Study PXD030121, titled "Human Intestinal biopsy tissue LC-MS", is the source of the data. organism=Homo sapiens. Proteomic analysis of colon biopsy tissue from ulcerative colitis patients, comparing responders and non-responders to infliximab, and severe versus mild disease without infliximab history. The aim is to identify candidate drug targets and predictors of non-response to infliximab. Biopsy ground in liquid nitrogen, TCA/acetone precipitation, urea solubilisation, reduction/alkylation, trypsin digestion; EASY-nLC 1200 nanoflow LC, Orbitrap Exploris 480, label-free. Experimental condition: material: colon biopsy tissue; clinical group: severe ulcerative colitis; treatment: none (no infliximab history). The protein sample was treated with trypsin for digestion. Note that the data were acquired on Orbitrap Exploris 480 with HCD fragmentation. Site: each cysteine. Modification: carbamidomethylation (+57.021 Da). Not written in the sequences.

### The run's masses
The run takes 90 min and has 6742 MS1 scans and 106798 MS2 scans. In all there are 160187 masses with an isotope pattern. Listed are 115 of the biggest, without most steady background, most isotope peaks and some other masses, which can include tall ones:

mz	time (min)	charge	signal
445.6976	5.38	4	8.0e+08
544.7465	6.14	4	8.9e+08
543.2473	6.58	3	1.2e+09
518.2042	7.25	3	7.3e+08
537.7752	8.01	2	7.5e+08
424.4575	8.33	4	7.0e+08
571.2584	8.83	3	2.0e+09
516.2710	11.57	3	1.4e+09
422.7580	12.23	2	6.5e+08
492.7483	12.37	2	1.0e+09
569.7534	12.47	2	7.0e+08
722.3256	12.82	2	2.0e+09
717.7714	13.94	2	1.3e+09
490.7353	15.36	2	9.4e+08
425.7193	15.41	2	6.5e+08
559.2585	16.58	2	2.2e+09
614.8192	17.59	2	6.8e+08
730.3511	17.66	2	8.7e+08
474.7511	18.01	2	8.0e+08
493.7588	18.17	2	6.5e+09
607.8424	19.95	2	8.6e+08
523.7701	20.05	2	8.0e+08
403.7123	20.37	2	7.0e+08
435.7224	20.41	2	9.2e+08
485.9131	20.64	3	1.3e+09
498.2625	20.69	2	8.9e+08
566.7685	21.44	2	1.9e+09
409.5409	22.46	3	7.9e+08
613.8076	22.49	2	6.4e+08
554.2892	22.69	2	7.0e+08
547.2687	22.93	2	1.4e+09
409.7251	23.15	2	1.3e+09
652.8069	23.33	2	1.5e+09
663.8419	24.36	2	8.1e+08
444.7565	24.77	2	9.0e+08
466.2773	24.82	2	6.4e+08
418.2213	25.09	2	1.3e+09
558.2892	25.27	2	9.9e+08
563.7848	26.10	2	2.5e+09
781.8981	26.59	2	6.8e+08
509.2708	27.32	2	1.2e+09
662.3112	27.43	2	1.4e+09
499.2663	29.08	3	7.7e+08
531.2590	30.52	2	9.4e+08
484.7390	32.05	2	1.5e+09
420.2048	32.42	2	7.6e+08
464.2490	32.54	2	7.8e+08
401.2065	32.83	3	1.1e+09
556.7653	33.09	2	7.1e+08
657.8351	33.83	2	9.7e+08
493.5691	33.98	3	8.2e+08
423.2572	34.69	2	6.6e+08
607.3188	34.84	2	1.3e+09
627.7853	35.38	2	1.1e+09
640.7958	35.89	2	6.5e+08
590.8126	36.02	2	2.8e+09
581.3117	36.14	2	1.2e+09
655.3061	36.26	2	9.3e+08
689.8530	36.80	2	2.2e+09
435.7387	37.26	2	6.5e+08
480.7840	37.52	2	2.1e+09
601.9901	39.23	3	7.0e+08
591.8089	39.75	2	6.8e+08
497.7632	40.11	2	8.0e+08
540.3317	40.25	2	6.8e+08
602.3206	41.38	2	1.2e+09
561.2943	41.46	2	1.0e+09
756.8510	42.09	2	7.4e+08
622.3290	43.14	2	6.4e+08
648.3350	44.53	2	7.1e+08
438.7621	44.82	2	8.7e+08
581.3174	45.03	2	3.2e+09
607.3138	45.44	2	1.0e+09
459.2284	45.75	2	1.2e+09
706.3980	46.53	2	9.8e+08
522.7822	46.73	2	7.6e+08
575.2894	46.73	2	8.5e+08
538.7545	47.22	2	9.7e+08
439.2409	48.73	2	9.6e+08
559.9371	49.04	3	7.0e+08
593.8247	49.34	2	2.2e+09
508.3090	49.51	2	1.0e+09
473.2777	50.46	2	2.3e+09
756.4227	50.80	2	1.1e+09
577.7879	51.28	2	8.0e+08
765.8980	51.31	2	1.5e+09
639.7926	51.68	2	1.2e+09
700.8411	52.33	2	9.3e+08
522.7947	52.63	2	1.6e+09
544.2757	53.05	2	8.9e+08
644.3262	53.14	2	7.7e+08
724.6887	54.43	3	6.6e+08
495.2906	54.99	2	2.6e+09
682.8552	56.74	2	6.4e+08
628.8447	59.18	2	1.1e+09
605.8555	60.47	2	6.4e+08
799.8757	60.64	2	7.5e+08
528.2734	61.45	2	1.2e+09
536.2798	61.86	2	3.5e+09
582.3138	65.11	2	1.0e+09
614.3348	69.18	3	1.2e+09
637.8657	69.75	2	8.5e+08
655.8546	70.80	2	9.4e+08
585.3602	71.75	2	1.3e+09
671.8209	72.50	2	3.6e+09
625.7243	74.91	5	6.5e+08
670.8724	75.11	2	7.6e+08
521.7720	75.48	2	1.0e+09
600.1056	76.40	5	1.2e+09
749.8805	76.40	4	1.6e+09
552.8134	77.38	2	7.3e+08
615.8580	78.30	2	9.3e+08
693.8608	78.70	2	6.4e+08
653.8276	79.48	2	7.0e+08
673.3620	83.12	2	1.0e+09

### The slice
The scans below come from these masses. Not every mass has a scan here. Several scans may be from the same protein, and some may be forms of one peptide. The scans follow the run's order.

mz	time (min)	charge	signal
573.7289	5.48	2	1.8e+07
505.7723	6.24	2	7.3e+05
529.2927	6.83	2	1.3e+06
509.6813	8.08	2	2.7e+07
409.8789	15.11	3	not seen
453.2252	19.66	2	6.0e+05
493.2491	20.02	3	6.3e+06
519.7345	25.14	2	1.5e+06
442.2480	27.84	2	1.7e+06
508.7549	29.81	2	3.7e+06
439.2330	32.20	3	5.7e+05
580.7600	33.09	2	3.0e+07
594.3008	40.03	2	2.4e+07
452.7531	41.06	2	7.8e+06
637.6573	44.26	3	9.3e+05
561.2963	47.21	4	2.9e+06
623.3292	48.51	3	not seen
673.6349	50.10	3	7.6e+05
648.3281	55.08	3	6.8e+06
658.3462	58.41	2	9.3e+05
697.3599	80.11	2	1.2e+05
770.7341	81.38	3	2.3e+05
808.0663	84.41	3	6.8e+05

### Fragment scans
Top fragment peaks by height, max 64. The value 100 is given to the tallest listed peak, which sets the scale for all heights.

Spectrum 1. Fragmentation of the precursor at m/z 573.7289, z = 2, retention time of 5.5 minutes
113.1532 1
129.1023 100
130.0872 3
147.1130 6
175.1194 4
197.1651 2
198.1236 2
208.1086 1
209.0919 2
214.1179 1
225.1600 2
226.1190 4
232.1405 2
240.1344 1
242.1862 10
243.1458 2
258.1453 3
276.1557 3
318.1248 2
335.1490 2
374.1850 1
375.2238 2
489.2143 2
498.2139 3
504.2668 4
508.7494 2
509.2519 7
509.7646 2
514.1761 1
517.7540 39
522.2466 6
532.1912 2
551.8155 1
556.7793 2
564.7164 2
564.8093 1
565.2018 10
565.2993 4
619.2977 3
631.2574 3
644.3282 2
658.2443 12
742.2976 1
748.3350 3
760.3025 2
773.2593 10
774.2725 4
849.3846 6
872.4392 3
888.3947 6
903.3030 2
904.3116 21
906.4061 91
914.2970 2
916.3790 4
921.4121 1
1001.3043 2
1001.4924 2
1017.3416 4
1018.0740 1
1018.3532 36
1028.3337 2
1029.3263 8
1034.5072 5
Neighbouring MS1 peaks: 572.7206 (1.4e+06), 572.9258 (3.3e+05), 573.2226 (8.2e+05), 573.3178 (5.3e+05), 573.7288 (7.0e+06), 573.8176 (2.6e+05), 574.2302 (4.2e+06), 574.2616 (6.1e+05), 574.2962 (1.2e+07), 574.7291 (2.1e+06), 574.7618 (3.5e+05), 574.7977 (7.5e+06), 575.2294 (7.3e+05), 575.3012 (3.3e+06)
Candidate: KNMDCYCR
Estimated confidence: 99%
Protein: Neutrophil defensin 3 (DEFA3, P59666)
Labelled peaks: {"175.1194": "y1", "226.1190": "b2-NH3", "243.1458": "b2", "318.1248": "y2-NH3", "335.1490": "y2", "374.1850": "b3", "489.2143": "b4", "498.2139": "y3", "564.7164": "precursor-H2O 2+", "658.2443": "y4", "904.3116": "y6", "1018.3532": "y7"}
Probably co-isolated: LKGTEDEVEK, charge 2, m/z 574.30; its peaks: y1 147.1130, b2 242.1862, y2 276.1557, y3 375.2238, y4 504.2668, y5 619.2977, b6 644.3282, y6 748.3350, y7 849.3846, b8 872.4392, y8 906.4061, y9 1034.5072

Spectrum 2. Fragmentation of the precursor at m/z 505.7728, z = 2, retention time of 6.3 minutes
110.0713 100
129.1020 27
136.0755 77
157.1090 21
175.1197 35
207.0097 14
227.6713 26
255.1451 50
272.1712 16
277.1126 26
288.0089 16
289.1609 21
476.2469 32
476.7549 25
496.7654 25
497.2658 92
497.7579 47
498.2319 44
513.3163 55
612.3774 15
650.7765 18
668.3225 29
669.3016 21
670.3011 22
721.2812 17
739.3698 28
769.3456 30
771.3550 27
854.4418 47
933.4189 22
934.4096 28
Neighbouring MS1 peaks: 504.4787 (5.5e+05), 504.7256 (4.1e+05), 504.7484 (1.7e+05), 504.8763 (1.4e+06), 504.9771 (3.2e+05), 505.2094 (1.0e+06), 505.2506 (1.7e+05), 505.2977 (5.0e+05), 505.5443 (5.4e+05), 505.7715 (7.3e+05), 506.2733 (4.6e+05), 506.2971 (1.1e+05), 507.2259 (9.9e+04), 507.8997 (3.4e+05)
Candidate: RPEDAVAPR
Estimated confidence: 99%
Protein: Lck-interacting transmembrane adapter 1 (LIME1, Q9H400)
Labelled peaks: {"157.1090": "y1-H2O", "175.1197": "y1", "255.1451": "y2-NH3", "272.1712": "y2", "496.7654": "precursor-H2O 2+", "497.2658": "precursor-NH3 2+", "498.2319": "b4", "513.3163": "y5", "739.3698": "b7", "854.4418": "y8"}

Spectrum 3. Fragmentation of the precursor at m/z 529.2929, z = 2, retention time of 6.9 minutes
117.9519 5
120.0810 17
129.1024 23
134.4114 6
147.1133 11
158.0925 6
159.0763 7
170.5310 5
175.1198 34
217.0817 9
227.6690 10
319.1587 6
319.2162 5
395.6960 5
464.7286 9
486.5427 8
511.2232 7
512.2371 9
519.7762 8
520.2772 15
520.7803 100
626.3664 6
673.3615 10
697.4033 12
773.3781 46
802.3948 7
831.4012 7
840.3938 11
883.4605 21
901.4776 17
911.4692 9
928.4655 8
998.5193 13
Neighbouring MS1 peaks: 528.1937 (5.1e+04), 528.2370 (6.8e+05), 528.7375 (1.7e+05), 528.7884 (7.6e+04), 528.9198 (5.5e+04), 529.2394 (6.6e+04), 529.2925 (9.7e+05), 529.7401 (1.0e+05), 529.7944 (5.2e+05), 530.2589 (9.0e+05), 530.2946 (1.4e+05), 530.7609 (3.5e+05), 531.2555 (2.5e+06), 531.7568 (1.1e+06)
Candidate: RVEQLAGER
Estimated confidence: 95%
Protein: UDP-N-acetylhexosamine pyrophosphorylase-like protein 1 (UAP1L1, Q3KQV9)
Labelled peaks: {"158.0925": "y1-NH3", "175.1198": "y1", "520.7803": "precursor-NH3 2+", "626.3664": "b5", "673.3615": "y6", "697.4033": "b6", "802.3948": "y7", "883.4605": "b8", "901.4776": "y8"}

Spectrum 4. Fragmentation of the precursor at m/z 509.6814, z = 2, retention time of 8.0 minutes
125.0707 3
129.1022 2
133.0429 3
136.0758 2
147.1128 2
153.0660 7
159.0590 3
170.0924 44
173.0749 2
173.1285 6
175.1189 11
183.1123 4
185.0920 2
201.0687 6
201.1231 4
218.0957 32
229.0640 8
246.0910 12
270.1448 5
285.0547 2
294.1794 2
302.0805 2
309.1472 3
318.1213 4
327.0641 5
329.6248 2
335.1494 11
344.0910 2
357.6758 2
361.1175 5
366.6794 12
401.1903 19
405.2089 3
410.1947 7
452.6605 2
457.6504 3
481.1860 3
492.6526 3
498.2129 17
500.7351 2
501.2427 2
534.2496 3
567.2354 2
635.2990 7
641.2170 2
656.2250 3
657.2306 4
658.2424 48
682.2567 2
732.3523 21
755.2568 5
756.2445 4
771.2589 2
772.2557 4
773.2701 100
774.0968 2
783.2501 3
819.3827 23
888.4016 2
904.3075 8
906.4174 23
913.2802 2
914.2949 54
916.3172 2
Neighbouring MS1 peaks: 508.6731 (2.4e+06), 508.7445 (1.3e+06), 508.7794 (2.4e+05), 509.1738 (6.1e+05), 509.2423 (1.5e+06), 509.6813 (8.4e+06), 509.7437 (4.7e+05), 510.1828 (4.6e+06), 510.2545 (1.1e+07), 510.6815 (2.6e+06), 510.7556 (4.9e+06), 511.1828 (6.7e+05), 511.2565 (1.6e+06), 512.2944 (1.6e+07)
Compared with scan 1, the neutral mass is about 128.09 Da lighter. Shared peaks include scan 1's y1, y2, y3, y4 and y6. Moved by the same mass: scan 1's b3 to 246.0910 (b2 here), b4 to 361.1175 (b3 here).
Candidate: NMDCYCR
Estimated confidence: 99%
Protein: Neutrophil defensin 3 (DEFA3, P59666)
Labelled peaks: {"133.0429": "imm C(cam)", "136.0758": "imm Y", "175.1189": "y1", "218.0957": "a2", "229.0640": "b2-NH3", "246.0910": "b2", "318.1213": "y2-NH3", "329.6248": "y4 2+", "335.1494": "y2", "344.0910": "b3-NH3", "361.1175": "b3", "452.6605": "y6 2+", "481.1860": "y3-NH3", "498.2129": "y3", "641.2170": "y4-NH3", "658.2424": "y4", "755.2568": "y5-H2O", "756.2445": "y5-NH3", "773.2701": "y5", "904.3075": "y6"}
Probably co-isolated: ISSPTETER, charge 2, m/z 510.26; its peaks: b2 201.1231, y3 405.2089, y4 534.2496, y5 635.2990, y6 732.3523, y7 819.3827, y8 906.4174

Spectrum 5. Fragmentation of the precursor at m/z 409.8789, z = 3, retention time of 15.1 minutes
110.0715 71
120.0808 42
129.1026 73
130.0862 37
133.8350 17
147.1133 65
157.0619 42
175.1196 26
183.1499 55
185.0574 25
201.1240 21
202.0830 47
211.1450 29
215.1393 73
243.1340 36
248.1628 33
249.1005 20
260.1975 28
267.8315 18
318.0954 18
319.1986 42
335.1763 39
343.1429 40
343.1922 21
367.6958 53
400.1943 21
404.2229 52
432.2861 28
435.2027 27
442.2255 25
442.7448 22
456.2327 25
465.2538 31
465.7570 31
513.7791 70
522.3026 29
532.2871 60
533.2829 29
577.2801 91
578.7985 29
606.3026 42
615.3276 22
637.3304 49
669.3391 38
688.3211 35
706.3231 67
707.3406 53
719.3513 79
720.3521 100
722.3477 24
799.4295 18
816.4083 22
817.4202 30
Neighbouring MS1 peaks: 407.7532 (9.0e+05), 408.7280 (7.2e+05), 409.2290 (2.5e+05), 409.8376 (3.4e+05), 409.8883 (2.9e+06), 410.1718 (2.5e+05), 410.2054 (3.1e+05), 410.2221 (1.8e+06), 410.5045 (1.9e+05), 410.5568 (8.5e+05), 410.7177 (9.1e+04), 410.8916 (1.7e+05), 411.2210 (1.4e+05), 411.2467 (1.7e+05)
Candidate: SNPLFHQAASR
Estimated confidence: 99%
Protein: Disintegrin and metalloproteinase domain-containing protein 8 (ADAM8, P78325)
Labelled peaks: {"110.0715": "imm H", "120.0808": "imm F", "175.1196": "y1", "185.0574": "b2-NH3", "202.0830": "b2", "335.1763": "y6 2+", "400.1943": "y7-NH3 2+", "404.2229": "y4", "465.2538": "y8 2+", "465.7570": "y8 2+ isotope", "513.7791": "y9 2+", "532.2871": "y5", "669.3391": "y6", "816.4083": "y7"}

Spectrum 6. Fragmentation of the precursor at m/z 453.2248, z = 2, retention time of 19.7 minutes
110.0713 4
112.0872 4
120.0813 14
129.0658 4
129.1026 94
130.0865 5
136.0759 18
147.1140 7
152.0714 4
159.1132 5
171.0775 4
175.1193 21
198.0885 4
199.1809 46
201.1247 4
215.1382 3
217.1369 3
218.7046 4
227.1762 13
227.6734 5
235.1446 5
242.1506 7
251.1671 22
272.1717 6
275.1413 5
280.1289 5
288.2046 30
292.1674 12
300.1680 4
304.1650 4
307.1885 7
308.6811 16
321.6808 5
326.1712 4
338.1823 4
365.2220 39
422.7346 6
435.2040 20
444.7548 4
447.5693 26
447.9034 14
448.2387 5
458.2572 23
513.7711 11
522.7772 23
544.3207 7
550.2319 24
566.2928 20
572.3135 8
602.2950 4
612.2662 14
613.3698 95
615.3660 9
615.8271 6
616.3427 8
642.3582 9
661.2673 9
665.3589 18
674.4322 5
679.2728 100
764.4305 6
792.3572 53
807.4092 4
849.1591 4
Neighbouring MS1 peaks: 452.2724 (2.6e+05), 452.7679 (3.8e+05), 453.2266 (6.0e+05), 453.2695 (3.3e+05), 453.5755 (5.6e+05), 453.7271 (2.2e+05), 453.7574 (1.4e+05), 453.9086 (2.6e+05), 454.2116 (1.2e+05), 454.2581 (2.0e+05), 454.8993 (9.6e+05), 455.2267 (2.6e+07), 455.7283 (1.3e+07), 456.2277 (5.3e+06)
Candidate: ILEDMER
Estimated confidence: 99%
Protein: UDP-N-acetylhexosamine pyrophosphorylase-like protein 1 (UAP1L1, Q3KQV9)
Labelled peaks: {"112.0872": "imm R-NH3", "175.1193": "y1", "199.1809": "a2", "227.1762": "b2", "304.1650": "y2", "435.2040": "y3", "550.2319": "y4", "602.2950": "b5", "661.2673": "y5-H2O", "679.2728": "y5", "792.3572": "y6"}

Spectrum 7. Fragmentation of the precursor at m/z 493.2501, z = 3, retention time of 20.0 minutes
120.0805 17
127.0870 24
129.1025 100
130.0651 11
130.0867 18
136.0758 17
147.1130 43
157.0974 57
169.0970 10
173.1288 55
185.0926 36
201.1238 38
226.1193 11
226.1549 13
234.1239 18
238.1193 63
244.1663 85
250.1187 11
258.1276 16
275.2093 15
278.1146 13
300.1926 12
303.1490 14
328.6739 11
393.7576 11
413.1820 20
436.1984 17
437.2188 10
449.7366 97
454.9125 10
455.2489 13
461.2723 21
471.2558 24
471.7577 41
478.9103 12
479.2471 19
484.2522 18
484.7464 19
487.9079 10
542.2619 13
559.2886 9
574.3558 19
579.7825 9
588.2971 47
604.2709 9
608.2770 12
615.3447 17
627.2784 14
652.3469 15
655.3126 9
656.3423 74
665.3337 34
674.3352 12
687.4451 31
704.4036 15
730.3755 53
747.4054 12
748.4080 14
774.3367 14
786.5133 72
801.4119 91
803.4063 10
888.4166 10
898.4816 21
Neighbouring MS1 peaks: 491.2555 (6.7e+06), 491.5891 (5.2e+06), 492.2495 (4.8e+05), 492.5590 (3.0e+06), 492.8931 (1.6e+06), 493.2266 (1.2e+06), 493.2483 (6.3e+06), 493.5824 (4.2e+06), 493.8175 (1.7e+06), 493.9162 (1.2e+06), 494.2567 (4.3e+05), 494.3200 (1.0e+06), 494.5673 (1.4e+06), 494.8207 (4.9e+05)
Candidate: MK(carb)NYNKPWEPK
Estimated confidence: 70%
Could also be: (carb)-MKNYNKPWEPK [15%]
The peaks do not settle the modification site.
Protein: ATP synthase F(0) complex subunit 8 (MT-ATP8, P03928)
Labelled peaks (top candidate): {"129.1025": "y1-H2O", "130.0867": "y1-NH3", "136.0758": "imm Y", "147.1130": "y1", "226.1549": "y2-H2O", "244.1663": "y2", "303.1490": "b2", "328.6739": "y5 2+", "413.1820": "internal PWE", "542.2619": "y4-NH3", "559.2886": "y4", "579.7825": "y9-NH3 2+", "588.2971": "y9 2+", "656.3423": "y5", "665.3337": "y10-NH3 2+", "898.4816": "y7"}

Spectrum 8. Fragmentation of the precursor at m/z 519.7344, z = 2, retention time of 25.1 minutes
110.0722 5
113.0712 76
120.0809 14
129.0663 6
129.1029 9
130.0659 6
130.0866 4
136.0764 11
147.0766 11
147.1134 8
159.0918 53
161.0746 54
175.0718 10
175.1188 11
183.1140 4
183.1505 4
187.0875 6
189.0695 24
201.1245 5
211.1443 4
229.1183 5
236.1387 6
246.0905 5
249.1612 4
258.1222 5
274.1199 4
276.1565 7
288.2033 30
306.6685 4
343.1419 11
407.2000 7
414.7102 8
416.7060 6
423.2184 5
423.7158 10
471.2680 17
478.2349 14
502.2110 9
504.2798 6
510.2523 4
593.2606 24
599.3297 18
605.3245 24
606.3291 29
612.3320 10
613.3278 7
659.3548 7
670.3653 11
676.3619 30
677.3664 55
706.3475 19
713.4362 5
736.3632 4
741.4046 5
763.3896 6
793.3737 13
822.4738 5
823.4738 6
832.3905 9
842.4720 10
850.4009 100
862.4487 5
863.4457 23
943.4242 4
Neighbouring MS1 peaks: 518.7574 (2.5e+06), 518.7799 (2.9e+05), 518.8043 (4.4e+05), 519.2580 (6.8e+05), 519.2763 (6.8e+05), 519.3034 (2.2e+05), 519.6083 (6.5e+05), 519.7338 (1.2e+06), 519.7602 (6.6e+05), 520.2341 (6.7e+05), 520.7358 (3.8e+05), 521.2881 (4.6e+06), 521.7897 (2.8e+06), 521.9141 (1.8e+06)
Candidate: GMGSLDAMEK
Estimated confidence: 99%
Protein: Inosine-5'-monophosphate dehydrogenase 1 (IMPDH1, P20839)
Labelled peaks: {"129.1029": "y1-H2O", "130.0866": "y1-NH3", "147.1134": "y1", "161.0746": "a2", "189.0695": "b2", "246.0905": "b3", "276.1565": "y2", "407.2000": "y3", "478.2349": "y4", "593.2606": "y5", "706.3475": "y6", "793.3737": "y7", "832.3905": "y8-H2O", "850.4009": "y8"}

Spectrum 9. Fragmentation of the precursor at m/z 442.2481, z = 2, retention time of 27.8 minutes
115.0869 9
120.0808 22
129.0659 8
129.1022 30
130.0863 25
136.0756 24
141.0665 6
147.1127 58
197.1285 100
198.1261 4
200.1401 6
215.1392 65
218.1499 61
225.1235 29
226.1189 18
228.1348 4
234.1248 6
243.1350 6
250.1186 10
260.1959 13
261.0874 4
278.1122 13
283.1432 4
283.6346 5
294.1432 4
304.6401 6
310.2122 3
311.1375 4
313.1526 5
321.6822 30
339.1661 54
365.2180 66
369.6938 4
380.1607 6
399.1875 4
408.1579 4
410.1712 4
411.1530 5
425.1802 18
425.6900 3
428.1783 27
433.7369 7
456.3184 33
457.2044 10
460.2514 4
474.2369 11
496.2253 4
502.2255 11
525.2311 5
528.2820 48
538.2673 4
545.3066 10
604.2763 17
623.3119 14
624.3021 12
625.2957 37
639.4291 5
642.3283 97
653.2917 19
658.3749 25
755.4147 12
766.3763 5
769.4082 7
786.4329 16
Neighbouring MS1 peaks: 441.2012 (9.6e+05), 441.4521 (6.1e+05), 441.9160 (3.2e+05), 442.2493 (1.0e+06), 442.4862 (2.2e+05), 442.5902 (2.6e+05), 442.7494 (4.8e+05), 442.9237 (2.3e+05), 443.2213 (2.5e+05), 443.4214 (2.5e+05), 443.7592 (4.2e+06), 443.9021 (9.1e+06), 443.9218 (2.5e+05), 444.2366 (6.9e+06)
Candidate: PQSDPVLK
Estimated confidence: 99%
Protein: Glyoxalase domain-containing protein 4 (GLOD4, Q9HC38)
Labelled peaks: {"129.1022": "y1-H2O", "130.0863": "y1-NH3", "147.1127": "y1", "198.1261": "a2", "226.1189": "b2", "260.1959": "y2", "310.2122": "internal PVL", "313.1526": "b3", "399.1875": "internal SDPV", "410.1712": "b4-H2O", "411.1530": "b4-NH3", "428.1783": "b4", "433.7369": "precursor-NH3 2+", "456.3184": "y4", "525.2311": "b5", "624.3021": "b6", "658.3749": "y6", "769.4082": "y7-NH3", "786.4329": "y7"}

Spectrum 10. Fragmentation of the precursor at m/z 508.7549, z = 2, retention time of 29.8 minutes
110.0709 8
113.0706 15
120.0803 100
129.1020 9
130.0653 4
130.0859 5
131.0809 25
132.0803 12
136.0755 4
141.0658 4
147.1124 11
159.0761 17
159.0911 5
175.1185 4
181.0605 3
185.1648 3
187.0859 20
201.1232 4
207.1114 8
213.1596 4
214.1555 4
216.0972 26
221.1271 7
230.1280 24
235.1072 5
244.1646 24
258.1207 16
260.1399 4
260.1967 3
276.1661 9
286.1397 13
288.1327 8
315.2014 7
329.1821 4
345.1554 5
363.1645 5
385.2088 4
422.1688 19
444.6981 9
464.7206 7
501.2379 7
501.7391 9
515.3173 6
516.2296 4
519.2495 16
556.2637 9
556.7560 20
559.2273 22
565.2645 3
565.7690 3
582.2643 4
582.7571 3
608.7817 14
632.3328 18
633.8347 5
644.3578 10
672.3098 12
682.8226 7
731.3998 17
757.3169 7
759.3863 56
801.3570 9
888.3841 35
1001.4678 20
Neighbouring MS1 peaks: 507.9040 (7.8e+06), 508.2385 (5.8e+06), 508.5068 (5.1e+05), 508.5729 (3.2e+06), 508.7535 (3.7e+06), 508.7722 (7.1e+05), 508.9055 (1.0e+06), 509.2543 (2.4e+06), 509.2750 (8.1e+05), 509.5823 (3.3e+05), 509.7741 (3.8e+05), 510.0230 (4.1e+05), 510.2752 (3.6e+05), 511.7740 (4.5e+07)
Candidate: AWDESLAPK
Estimated confidence: 99%
Protein: Neutrophil defensin 3 (DEFA3, P59666) (or a close relative)
Labelled peaks: {"129.1020": "y1-H2O", "130.0859": "y1-NH3", "147.1124": "y1", "159.0911": "imm W", "230.1280": "a2", "244.1646": "y2", "258.1207": "b2", "315.2014": "y3", "345.1554": "a3", "464.7206": "y8-NH3 2+", "515.3173": "y5", "644.3578": "y6", "759.3863": "y7"}

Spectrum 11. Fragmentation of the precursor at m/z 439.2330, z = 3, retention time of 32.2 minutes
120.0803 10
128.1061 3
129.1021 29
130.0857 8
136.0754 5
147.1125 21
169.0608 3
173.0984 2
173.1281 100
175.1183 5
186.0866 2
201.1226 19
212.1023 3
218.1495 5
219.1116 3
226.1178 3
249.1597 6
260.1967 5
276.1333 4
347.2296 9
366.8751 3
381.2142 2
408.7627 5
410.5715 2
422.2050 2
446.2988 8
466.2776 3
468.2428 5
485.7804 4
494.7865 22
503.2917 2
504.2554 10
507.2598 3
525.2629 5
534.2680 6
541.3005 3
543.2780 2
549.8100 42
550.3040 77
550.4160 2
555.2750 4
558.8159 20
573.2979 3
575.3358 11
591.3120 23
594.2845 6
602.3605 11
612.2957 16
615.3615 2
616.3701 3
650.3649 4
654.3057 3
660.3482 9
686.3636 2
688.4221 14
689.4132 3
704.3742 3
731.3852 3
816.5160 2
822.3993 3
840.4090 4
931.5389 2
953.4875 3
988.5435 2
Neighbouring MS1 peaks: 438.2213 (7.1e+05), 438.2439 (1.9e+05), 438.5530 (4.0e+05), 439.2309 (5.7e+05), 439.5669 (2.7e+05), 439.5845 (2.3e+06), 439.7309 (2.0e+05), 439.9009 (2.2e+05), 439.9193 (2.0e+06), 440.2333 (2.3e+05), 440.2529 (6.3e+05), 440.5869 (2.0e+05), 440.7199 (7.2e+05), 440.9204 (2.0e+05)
Candidate: KLFSDLGSSYAK
Estimated confidence: 99%
Protein: Protein FAM3D (FAM3D, Q96BQ1)
Labelled peaks: {"120.0803": "imm F", "129.1021": "y1-H2O", "130.0857": "y1-NH3", "136.0754": "imm Y", "147.1125": "y1", "201.1226": "y2-NH3", "218.1495": "y2", "381.2142": "y3", "468.2428": "y4", "555.2750": "y5", "573.2979": "b5-H2O", "591.3120": "b5", "594.2845": "y6-H2O", "612.2957": "y6", "822.3993": "y8-H2O", "840.4090": "y8"}

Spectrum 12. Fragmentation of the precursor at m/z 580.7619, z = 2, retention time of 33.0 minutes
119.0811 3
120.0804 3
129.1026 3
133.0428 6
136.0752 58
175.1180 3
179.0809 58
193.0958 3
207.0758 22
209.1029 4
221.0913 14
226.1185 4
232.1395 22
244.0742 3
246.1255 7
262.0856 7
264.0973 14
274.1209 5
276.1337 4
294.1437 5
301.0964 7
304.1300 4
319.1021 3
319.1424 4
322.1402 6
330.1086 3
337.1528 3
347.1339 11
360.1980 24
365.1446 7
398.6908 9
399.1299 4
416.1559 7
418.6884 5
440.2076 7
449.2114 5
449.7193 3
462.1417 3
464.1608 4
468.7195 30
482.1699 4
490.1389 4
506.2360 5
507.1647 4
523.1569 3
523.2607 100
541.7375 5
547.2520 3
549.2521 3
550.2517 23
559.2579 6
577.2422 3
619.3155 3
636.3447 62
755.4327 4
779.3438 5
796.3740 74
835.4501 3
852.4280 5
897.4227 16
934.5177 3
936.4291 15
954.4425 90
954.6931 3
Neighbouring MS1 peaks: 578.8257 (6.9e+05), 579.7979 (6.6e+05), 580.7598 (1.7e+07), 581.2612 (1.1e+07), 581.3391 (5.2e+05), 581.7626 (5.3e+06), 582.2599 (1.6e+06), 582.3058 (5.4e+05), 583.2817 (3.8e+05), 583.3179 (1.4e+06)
Candidate: (carb)-YGTCIYQGR
Estimated confidence: 85%
Could also be: other [15%]
Protein: Neutrophil defensin 3 (DEFA3, P59666) (or a close relative)
Labelled peaks: {"133.0428": "imm C(cam)", "136.0752": "imm Y", "175.1180": "y1", "179.0809": "a1", "207.0758": "b1", "232.1395": "y2", "244.0742": "internal TC-H2O", "246.1255": "internal CI-CO", "262.0856": "internal TC", "264.0973": "b2", "274.1209": "internal CI", "337.1528": "a3", "347.1339": "b3-H2O", "360.1980": "y3", "365.1446": "b3", "398.6908": "y6 2+", "440.2076": "y7-H2O 2+", "449.2114": "y7 2+", "468.7195": "y8-H2O 2+", "506.2360": "y4-NH3", "507.1647": "b4-H2O", "523.2607": "y4", "619.3155": "y5-NH3", "636.3447": "y5", "779.3438": "y6-NH3", "796.3740": "y6", "897.4227": "y7", "936.4291": "y8-H2O", "954.4425": "y8"}

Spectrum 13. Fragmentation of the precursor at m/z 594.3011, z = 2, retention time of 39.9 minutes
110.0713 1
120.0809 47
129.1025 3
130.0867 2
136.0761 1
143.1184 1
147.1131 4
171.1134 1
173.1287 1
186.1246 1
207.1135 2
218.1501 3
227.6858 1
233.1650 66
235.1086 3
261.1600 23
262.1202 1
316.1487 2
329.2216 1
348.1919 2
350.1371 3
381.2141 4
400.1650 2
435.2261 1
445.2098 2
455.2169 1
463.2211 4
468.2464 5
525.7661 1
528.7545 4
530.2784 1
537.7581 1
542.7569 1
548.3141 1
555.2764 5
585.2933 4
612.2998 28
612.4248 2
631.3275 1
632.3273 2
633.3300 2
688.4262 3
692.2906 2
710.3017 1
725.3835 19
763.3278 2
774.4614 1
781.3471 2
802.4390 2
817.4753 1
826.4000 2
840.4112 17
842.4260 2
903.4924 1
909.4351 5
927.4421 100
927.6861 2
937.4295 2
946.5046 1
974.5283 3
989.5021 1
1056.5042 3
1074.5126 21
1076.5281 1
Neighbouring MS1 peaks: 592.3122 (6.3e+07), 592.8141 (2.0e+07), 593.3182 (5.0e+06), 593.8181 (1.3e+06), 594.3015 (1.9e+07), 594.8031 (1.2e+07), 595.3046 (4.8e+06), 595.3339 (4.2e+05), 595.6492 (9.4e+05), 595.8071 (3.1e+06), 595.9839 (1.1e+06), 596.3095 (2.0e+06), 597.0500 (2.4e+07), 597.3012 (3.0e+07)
Compared with scan 11, the neutral mass is about 128.09 Da lighter. Recurring here: scan 11's y1, y2, y3, y4, y5, y6 and y8. Moved by the same mass: that scan's b5 to 463.2211 (b4 here).
Candidate: LFSDLGSSYAK
Estimated confidence: 99%
Protein: Protein FAM3D (FAM3D, Q96BQ1)
Labelled peaks: {"120.0809": "imm F", "129.1025": "y1-H2O", "130.0867": "y1-NH3", "136.0761": "imm Y", "143.1184": "internal LG-CO", "147.1131": "y1", "171.1134": "internal LG", "207.1135": "internal FS-CO", "218.1501": "y2", "233.1650": "a2", "235.1086": "internal FS", "261.1600": "b2", "316.1487": "internal SDL", "348.1919": "b3", "350.1371": "internal FSD", "381.2141": "y3", "435.2261": "a4", "445.2098": "b4-H2O", "455.2169": "y9-H2O 2+", "463.2211": "b4", "468.2464": "y4", "528.7545": "y10-H2O 2+", "537.7581": "y10 2+", "555.2764": "y5", "585.2933": "precursor-H2O 2+", "612.2998": "y6", "633.3300": "b6", "725.3835": "y7", "840.4112": "y8", "909.4351": "y9-H2O", "927.4421": "y9", "1056.5042": "y10-H2O", "1074.5126": "y10"}

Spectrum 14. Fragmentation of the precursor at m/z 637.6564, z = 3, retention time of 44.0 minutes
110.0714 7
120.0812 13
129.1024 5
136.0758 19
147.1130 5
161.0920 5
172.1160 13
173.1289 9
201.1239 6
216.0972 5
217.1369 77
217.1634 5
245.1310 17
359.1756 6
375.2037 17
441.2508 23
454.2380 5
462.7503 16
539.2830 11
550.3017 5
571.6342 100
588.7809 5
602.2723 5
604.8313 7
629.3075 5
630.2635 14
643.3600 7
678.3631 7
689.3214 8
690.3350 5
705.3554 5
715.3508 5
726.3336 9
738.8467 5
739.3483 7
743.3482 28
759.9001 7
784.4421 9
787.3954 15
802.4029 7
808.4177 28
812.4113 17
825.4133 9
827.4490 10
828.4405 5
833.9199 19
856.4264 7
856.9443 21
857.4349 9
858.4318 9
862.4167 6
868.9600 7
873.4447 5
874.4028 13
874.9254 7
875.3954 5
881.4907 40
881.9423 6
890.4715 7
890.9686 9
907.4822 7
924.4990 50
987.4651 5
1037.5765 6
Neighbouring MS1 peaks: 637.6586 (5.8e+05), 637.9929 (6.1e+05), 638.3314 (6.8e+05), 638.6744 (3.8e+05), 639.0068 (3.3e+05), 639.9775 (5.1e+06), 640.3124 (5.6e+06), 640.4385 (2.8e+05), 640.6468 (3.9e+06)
Candidate: MLNTNYHLPPSPK(carb)PMK
Estimated confidence: 85%
Could also be: other [15%]
Protein: ATP synthase F(0) complex subunit 8 (MT-ATP8, P03928)
Labelled peaks: {"110.0714": "imm H", "129.1024": "y1-H2O", "136.0758": "imm Y", "147.1130": "y1", "216.0972": "internal NT", "217.1369": "a2", "245.1310": "b2", "359.1756": "b3", "375.2037": "y3", "454.2380": "y8-NH3 2+", "462.7503": "y8 2+", "550.3017": "internal PPSPK(carb)", "643.3600": "y5", "808.4177": "b14-H2O 2+", "825.4133": "y14-NH3 2+", "827.4490": "y7", "833.9199": "y14 2+", "874.4028": "b7", "881.9423": "y15-NH3 2+", "890.4715": "y15 2+", "890.9686": "y15 2+ isotope", "907.4822": "y8-NH3", "924.4990": "y8", "987.4651": "b8", "1037.5765": "y9"}

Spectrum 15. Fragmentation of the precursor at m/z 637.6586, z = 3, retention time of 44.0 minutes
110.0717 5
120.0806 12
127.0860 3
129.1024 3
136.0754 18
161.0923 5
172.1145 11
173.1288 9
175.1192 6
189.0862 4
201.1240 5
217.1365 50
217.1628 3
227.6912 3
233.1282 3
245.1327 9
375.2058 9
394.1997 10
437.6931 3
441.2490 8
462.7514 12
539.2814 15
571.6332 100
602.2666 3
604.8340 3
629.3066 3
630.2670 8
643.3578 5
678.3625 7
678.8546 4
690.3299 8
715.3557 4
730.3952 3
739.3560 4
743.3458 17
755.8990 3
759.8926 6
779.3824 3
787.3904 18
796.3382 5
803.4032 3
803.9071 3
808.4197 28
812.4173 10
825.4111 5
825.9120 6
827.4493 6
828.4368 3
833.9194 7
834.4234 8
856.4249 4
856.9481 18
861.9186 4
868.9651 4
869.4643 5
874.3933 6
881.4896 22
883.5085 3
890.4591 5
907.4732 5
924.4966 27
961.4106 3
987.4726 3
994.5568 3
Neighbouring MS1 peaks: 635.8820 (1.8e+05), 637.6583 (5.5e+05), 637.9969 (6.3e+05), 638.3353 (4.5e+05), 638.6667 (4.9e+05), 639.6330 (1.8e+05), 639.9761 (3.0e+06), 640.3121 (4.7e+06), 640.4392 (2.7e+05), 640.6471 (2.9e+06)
The same precursor as scan 14 and at about the same time. Shared peaks include scan 14's b8, y3, y5, y7, y8, y8 2+, y14 2+ and y15 2+.
Candidate: MLNTNYHLPPSPK(carb)PMK
Estimated confidence: 90%
Protein: ATP synthase F(0) complex subunit 8 (MT-ATP8, P03928)
Labelled peaks: {"110.0717": "imm H", "129.1024": "y1-H2O", "136.0754": "imm Y", "217.1365": "a2", "245.1327": "b2", "375.2058": "y3", "437.6931": "b7 2+", "462.7514": "y8 2+", "643.3578": "y5", "730.3952": "y6", "759.8926": "b13-H2O 2+", "808.4197": "b14-H2O 2+", "825.4111": "y14-NH3 2+", "825.9120": "y14-NH3 2+ isotope", "827.4493": "y7", "833.9194": "y14 2+", "834.4234": "y14 2+ isotope", "874.3933": "b7", "890.4591": "y15 2+", "907.4732": "y8-NH3", "924.4966": "y8", "987.4726": "b8"}

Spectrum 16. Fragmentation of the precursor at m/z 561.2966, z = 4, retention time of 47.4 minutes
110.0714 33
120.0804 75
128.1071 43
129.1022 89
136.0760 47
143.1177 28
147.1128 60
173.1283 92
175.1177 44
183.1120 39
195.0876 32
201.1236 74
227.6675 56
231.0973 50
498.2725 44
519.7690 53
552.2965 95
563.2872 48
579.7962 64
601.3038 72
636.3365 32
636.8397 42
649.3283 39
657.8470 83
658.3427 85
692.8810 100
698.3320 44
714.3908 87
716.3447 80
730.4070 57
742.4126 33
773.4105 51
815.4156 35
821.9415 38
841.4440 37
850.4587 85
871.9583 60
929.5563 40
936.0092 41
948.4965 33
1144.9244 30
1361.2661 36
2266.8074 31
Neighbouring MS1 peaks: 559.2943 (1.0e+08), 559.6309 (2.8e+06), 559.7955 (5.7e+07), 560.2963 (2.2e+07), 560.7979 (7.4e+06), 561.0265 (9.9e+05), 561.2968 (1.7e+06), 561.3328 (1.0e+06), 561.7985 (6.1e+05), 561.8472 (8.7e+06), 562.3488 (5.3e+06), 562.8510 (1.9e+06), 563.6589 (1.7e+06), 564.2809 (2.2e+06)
Candidate: VTEGLTDVILYHQPDDK(carb)KK
Estimated confidence: 50%
Could also be: VTEGLTDVILYHQPDDKK(carb)K [30%]; other [20%]
The peaks do not settle the modification site.
Protein: Heterogeneous nuclear ribonucleoprotein Q (SYNCRIP, O60506), if the peptide is right
Labelled peaks (top candidate): {"110.0714": "imm H", "129.1022": "y1-H2O", "136.0760": "imm Y", "147.1128": "y1", "173.1283": "a2", "183.1120": "b2-H2O", "201.1236": "b2", "231.0973": "internal TE", "519.7690": "y8 2+", "601.3038": "y9 2+", "649.3283": "y10-NH3 2+", "657.8470": "y10 2+", "658.3427": "y5-H2O", "698.3320": "b7-H2O", "714.3908": "y11 2+", "716.3447": "b7", "773.4105": "y6", "815.4156": "b8", "871.9583": "y14 2+", "948.4965": "y16-NH3 2+"}

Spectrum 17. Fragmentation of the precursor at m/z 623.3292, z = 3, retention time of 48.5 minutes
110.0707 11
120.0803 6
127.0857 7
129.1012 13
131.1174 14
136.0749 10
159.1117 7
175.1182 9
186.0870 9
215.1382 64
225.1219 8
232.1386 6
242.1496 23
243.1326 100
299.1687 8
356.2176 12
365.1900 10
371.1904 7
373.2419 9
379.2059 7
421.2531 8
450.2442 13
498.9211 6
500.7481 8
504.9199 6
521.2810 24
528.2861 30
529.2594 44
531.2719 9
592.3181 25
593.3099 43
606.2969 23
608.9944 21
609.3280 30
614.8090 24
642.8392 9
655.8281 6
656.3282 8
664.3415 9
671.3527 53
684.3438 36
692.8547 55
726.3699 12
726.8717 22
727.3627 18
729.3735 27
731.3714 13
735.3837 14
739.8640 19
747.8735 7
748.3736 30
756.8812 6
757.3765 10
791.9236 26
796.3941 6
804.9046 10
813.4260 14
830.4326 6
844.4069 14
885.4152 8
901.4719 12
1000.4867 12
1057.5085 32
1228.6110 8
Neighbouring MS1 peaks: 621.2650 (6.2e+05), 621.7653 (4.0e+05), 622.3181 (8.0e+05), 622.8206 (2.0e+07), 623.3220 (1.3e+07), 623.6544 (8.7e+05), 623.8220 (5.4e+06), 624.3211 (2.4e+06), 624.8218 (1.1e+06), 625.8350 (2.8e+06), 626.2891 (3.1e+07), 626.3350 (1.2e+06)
Candidate: LELQGVK(carb)GGVDHAAAFGR
Estimated confidence: 90%
Protein: Glyoxalase domain-containing protein 4 (GLOD4, Q9HC38)
Labelled peaks: {"110.0707": "imm H", "120.0803": "imm F", "175.1182": "y1", "186.0870": "internal QG", "215.1382": "a2", "225.1219": "b2-H2O", "232.1386": "y2", "242.1496": "internal LQ", "243.1326": "b2", "299.1687": "internal LQG", "356.2176": "b3", "365.1900": "y7 2+", "371.1904": "internal ELQ", "379.2059": "y3", "450.2442": "y4", "500.7481": "y10 2+", "521.2810": "y5", "529.2594": "y11 2+", "592.3181": "y6", "606.2969": "y12-NH3 2+", "614.8090": "y12 2+", "655.8281": "y13-NH3 2+", "656.3282": "y13-NH3 2+ isotope", "664.3415": "y13 2+", "684.3438": "y14-NH3 2+", "692.8547": "y14 2+", "729.3735": "y7", "747.8735": "y15-H2O 2+", "748.3736": "y15-NH3 2+", "756.8812": "y15 2+", "757.3765": "y15 2+ isotope", "804.9046": "y16-NH3 2+", "813.4260": "y16 2+", "844.4069": "y8", "1000.4867": "y10", "1057.5085": "y11", "1228.6110": "y12"}

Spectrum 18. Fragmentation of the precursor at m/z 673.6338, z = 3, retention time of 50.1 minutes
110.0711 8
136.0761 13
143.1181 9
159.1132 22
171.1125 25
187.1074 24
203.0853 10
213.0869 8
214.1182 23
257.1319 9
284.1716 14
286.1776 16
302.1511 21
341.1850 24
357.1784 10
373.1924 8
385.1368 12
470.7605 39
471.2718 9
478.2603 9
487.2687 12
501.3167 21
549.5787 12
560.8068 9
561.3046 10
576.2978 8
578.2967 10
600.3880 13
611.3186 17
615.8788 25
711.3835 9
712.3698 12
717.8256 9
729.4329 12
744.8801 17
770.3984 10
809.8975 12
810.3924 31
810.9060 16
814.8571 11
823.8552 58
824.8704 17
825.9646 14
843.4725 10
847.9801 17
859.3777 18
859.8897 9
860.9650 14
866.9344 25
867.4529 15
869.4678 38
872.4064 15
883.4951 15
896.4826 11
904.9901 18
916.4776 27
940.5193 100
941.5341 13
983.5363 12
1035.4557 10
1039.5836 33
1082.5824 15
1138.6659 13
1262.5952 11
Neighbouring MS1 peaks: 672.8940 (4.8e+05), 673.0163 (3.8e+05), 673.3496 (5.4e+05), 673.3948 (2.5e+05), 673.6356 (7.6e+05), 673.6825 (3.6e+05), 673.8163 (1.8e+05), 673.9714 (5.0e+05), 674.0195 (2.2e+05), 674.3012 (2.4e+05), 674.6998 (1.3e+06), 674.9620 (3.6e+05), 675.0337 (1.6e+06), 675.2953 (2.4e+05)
Candidate: VAMAPDGN(deam)GGLYCALEDHK
Estimated confidence: 95%
Protein: UDP-N-acetylhexosamine pyrophosphorylase-like protein 1 (UAP1L1, Q3KQV9)
Labelled peaks: {"110.0711": "imm H", "136.0761": "imm Y", "143.1181": "a2", "171.1125": "b2", "284.1716": "y2", "302.1511": "b3", "373.1924": "b4", "385.1368": "internal PDGN(deam)", "712.3698": "y6", "717.8256": "y13 2+", "814.8571": "y15-H2O 2+", "823.8552": "y15 2+", "859.3777": "y16 2+", "872.4064": "y7", "1035.4557": "y8", "1262.5952": "y11"}

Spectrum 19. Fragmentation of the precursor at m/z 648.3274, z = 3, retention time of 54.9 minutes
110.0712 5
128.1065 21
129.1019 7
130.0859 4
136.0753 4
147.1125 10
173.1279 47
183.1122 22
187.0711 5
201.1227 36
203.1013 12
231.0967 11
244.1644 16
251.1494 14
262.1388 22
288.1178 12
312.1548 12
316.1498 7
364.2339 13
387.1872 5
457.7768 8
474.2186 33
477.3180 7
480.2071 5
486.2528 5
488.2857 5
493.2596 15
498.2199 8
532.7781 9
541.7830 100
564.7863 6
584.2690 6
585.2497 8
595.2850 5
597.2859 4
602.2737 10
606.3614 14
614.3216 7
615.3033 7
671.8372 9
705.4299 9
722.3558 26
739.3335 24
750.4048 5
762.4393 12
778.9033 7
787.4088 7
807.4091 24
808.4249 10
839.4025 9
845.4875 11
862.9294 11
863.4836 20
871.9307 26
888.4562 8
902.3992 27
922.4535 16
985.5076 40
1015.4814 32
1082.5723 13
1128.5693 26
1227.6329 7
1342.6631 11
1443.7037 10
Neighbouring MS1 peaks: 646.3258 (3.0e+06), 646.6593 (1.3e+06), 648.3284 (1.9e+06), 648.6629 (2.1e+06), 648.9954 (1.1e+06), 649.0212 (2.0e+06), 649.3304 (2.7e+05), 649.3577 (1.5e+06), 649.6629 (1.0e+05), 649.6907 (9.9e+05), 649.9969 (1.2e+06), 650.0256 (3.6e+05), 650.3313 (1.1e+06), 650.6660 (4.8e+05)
Candidate: VTEGLTDVILYHQPDDK
Estimated confidence: 99%
Protein: Heterogeneous nuclear ribonucleoprotein Q (SYNCRIP, O60506)
Labelled peaks: {"110.0712": "imm H", "129.1019": "y1-H2O", "130.0859": "y1-NH3", "136.0753": "imm Y", "147.1125": "y1", "173.1279": "a2", "183.1122": "b2-H2O", "187.0711": "internal EG", "201.1227": "b2", "203.1013": "internal TE-CO", "231.0967": "internal TE", "262.1388": "y2", "288.1178": "internal TEG", "312.1548": "b3-H2O", "316.1498": "internal TDV", "387.1872": "b4", "474.2186": "y4", "564.7863": "y9 2+", "584.2690": "y5-H2O", "585.2497": "y5-NH3", "602.2737": "y5", "614.3216": "y10 2+", "615.3033": "y16 3+", "671.8372": "y11 2+", "722.3558": "y12 2+", "739.3335": "y6", "778.9033": "y13 2+", "807.4091": "y14 2+", "862.9294": "y15-H2O 2+", "871.9307": "y15 2+", "902.3992": "y7", "922.4535": "y16 2+", "1015.4814": "y8", "1128.5693": "y9", "1227.6329": "y10", "1342.6631": "y11", "1443.7037": "y12"}
Probably co-isolated: LHIIEVGTPPTGNQPFPK, charge 3, m/z 649.02; its peaks: y2 244.1644, b2 251.1494, b3 364.2339, b4 477.3180, y4 488.2857, b5 606.3614, b6 705.4299, y7 787.4088, y8 888.4562, y9 985.5076

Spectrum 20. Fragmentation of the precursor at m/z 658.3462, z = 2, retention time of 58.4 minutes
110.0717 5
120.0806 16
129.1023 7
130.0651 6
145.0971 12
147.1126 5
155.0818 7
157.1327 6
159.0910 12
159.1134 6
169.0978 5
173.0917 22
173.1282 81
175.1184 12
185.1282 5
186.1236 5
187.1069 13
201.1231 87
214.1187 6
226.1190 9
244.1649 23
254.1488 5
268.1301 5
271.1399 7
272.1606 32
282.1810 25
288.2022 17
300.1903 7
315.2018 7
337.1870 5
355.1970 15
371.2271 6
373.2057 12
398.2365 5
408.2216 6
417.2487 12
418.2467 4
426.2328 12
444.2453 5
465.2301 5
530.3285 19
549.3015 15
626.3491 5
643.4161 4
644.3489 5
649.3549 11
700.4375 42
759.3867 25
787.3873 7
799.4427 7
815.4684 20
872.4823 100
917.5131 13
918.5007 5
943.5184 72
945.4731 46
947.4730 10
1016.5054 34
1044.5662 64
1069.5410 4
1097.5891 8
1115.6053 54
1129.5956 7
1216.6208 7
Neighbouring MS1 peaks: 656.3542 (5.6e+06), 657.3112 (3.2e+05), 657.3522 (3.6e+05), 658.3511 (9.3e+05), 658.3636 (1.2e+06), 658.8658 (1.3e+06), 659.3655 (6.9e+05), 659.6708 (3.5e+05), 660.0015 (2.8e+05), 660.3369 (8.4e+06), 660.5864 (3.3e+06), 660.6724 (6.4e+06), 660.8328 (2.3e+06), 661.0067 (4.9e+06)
Compared with scan 10, the neutral mass is about 299.18 Da heavier. The peaks in common include scan 10's y1, y2, y3 and y7.
Candidate: VSLAWDESLAPK
Estimated confidence: 99%
Protein: Neutrophil defensin 3 (DEFA3, P59666) (or a close relative)
Labelled peaks: {"129.1023": "y1-H2O", "147.1126": "y1", "159.0910": "imm W", "159.1134": "a2", "169.0978": "b2-H2O", "187.1069": "b2", "244.1649": "y2", "254.1488": "internal SLA-H2O", "272.1606": "internal SLA", "282.1810": "b3-H2O", "300.1903": "b3", "315.2018": "y3", "371.2271": "b4", "626.3491": "y6-H2O", "759.3867": "y7", "945.4731": "y8", "1016.5054": "y9", "1129.5956": "y10", "1216.6208": "y11"}

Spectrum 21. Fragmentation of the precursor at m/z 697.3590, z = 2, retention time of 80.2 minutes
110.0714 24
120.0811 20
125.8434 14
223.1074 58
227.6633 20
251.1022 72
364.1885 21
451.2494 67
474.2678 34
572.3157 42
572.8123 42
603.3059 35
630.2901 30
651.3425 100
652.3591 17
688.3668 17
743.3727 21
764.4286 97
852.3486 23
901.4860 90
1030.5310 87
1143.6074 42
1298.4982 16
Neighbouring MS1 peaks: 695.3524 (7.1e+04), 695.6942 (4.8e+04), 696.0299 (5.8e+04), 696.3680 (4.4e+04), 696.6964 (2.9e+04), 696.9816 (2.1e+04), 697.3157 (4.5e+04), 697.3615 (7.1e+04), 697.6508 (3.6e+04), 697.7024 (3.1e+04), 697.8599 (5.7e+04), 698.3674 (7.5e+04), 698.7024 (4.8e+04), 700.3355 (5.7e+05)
Candidate: SYIEHIFEISR
Estimated confidence: 99%
Protein: Astrocytic phosphoprotein PEA-15 (PEA15, Q15121)
Labelled peaks: {"110.0714": "imm H", "120.0811": "imm F", "223.1074": "a2", "251.1022": "b2", "364.1885": "b3", "451.2494": "y7 2+", "572.3157": "y9 2+", "572.8123": "y9 2+ isotope", "630.2901": "b5", "651.3425": "y5", "688.3668": "precursor-H2O 2+", "743.3727": "b6", "764.4286": "y6", "901.4860": "y7", "1030.5310": "y8", "1143.6074": "y9"}

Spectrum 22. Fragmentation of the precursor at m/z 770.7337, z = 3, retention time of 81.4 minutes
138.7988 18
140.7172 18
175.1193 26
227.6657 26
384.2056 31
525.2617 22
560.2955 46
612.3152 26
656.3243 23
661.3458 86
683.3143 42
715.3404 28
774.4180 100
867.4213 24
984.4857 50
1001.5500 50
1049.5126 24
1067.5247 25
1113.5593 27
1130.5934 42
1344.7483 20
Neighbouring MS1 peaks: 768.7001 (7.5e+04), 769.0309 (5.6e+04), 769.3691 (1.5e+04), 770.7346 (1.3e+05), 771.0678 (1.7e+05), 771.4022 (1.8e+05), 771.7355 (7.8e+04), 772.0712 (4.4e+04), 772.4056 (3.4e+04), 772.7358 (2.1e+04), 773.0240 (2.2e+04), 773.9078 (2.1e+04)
Candidate: FHVSPDPSVTLENLLTWQAR
Estimated confidence: 99%
Protein: Disintegrin and metalloproteinase domain-containing protein 8 (ADAM8, P78325)
Labelled peaks: {"175.1193": "y1", "384.2056": "b3", "525.2617": "b10-H2O 2+", "560.2955": "y4", "661.3458": "y5", "683.3143": "b6", "774.4180": "y6", "1001.5500": "y8", "1049.5126": "b10-H2O", "1067.5247": "b10", "1113.5593": "y9-NH3", "1130.5934": "y9", "1344.7483": "y11"}

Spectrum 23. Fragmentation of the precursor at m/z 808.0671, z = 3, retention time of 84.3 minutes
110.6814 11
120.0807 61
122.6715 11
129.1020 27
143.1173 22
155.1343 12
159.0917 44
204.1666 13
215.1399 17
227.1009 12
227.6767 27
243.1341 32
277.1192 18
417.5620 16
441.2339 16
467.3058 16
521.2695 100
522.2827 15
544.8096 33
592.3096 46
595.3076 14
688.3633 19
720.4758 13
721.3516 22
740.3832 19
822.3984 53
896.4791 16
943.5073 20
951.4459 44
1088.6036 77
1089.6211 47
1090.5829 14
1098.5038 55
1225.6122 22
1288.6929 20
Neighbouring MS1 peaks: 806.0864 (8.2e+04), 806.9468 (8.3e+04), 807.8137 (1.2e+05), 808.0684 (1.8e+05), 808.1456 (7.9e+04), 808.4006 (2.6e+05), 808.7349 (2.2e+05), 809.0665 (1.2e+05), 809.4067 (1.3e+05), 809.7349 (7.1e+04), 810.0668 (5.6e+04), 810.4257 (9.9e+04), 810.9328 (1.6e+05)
Candidate: LEWPLTEVAEGVFETEAPGGYK
Estimated confidence: 90%
Protein: Glyoxalase domain-containing protein 4 (GLOD4, Q9HC38)
Labelled peaks: {"120.0807": "imm F", "129.1020": "y1-H2O", "159.0917": "imm W", "215.1399": "a2", "243.1341": "b2", "277.1192": "internal FE", "441.2339": "internal PLTE", "521.2695": "y5", "592.3096": "y6", "721.3516": "y7", "822.3984": "y8", "951.4459": "y9", "1098.5038": "y10", "1225.6122": "b11"}

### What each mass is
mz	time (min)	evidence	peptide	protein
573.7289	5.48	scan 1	KNMDCYCR	DEFA3
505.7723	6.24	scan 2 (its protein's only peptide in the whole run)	RPEDAVAPR	LIME1 (rests on one peptide)
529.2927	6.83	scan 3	RVEQLAGER	UAP1L1
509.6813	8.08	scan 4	NMDCYCR	DEFA3
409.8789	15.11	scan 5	SNPLFHQAASR	ADAM8
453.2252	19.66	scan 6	ILEDMER	UAP1L1
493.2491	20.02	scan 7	MK(carb)NYNKPWEPK (site uncertain)	MT-ATP8
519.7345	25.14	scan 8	GMGSLDAMEK	IMPDH1
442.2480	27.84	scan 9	PQSDPVLK	GLOD4
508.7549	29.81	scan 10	AWDESLAPK	DEFA3 (or a close relative)
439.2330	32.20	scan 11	KLFSDLGSSYAK	FAM3D
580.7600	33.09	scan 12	(carb)-YGTCIYQGR	DEFA3 (or a close relative)
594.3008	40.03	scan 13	LFSDLGSSYAK	FAM3D
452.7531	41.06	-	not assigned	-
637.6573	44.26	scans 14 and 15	MLNTNYHLPPSPK(carb)PMK	MT-ATP8
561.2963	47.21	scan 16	VTEGLTDVILYHQPDDK(carb)KK (only a guess)	SYNCRIP, if the peptide is right
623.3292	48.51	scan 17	LELQGVK(carb)GGVDHAAAFGR	GLOD4
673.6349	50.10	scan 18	VAMAPDGN(deam)GGLYCALEDHK	UAP1L1
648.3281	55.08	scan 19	VTEGLTDVILYHQPDDK	SYNCRIP
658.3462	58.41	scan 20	VSLAWDESLAPK	DEFA3 (or a close relative)
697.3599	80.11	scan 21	SYIEHIFEISR	PEA15
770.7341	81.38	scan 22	FHVSPDPSVTLENLLTWQAR	ADAM8
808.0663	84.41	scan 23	LEWPLTEVAEGVFETEAPGGYK	GLOD4

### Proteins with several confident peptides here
- Scans 1, 4, 10, 12 and 20: 5 peptides of Neutrophil defensin 3 (DEFA3, P59666). These scans cover residues 45-56, 62-69 and 80-88 of its 94 residues. 3 of the peptides could also come from a close relative.
- Scans 3, 6 and 18: 3 peptides of UDP-N-acetylhexosamine pyrophosphorylase-like protein 1 (UAP1L1, Q3KQV9). These scans cover residues 148-156 and 219-244 of its 507 residues.
- Scans 5 and 22: 2 peptides of Disintegrin and metalloproteinase domain-containing protein 8 (ADAM8, P78325). These scans cover residues 258-277 and 699-709 of its 824 residues.
- Scans 7, 14 and 15: 2 peptides of ATP synthase F(0) complex subunit 8 (MT-ATP8, P03928). These scans cover residues 28-54 of its 68 residues.
- Scans 9, 17 and 23: 3 peptides of Glyoxalase domain-containing protein 4 (GLOD4, Q9HC38). These scans cover residues 118-139, 148-155 and 199-216 of its 313 residues.
- Scans 11 and 13: 2 peptides of Protein FAM3D (FAM3D, Q96BQ1). These scans cover residues 160-171 of its 224 residues.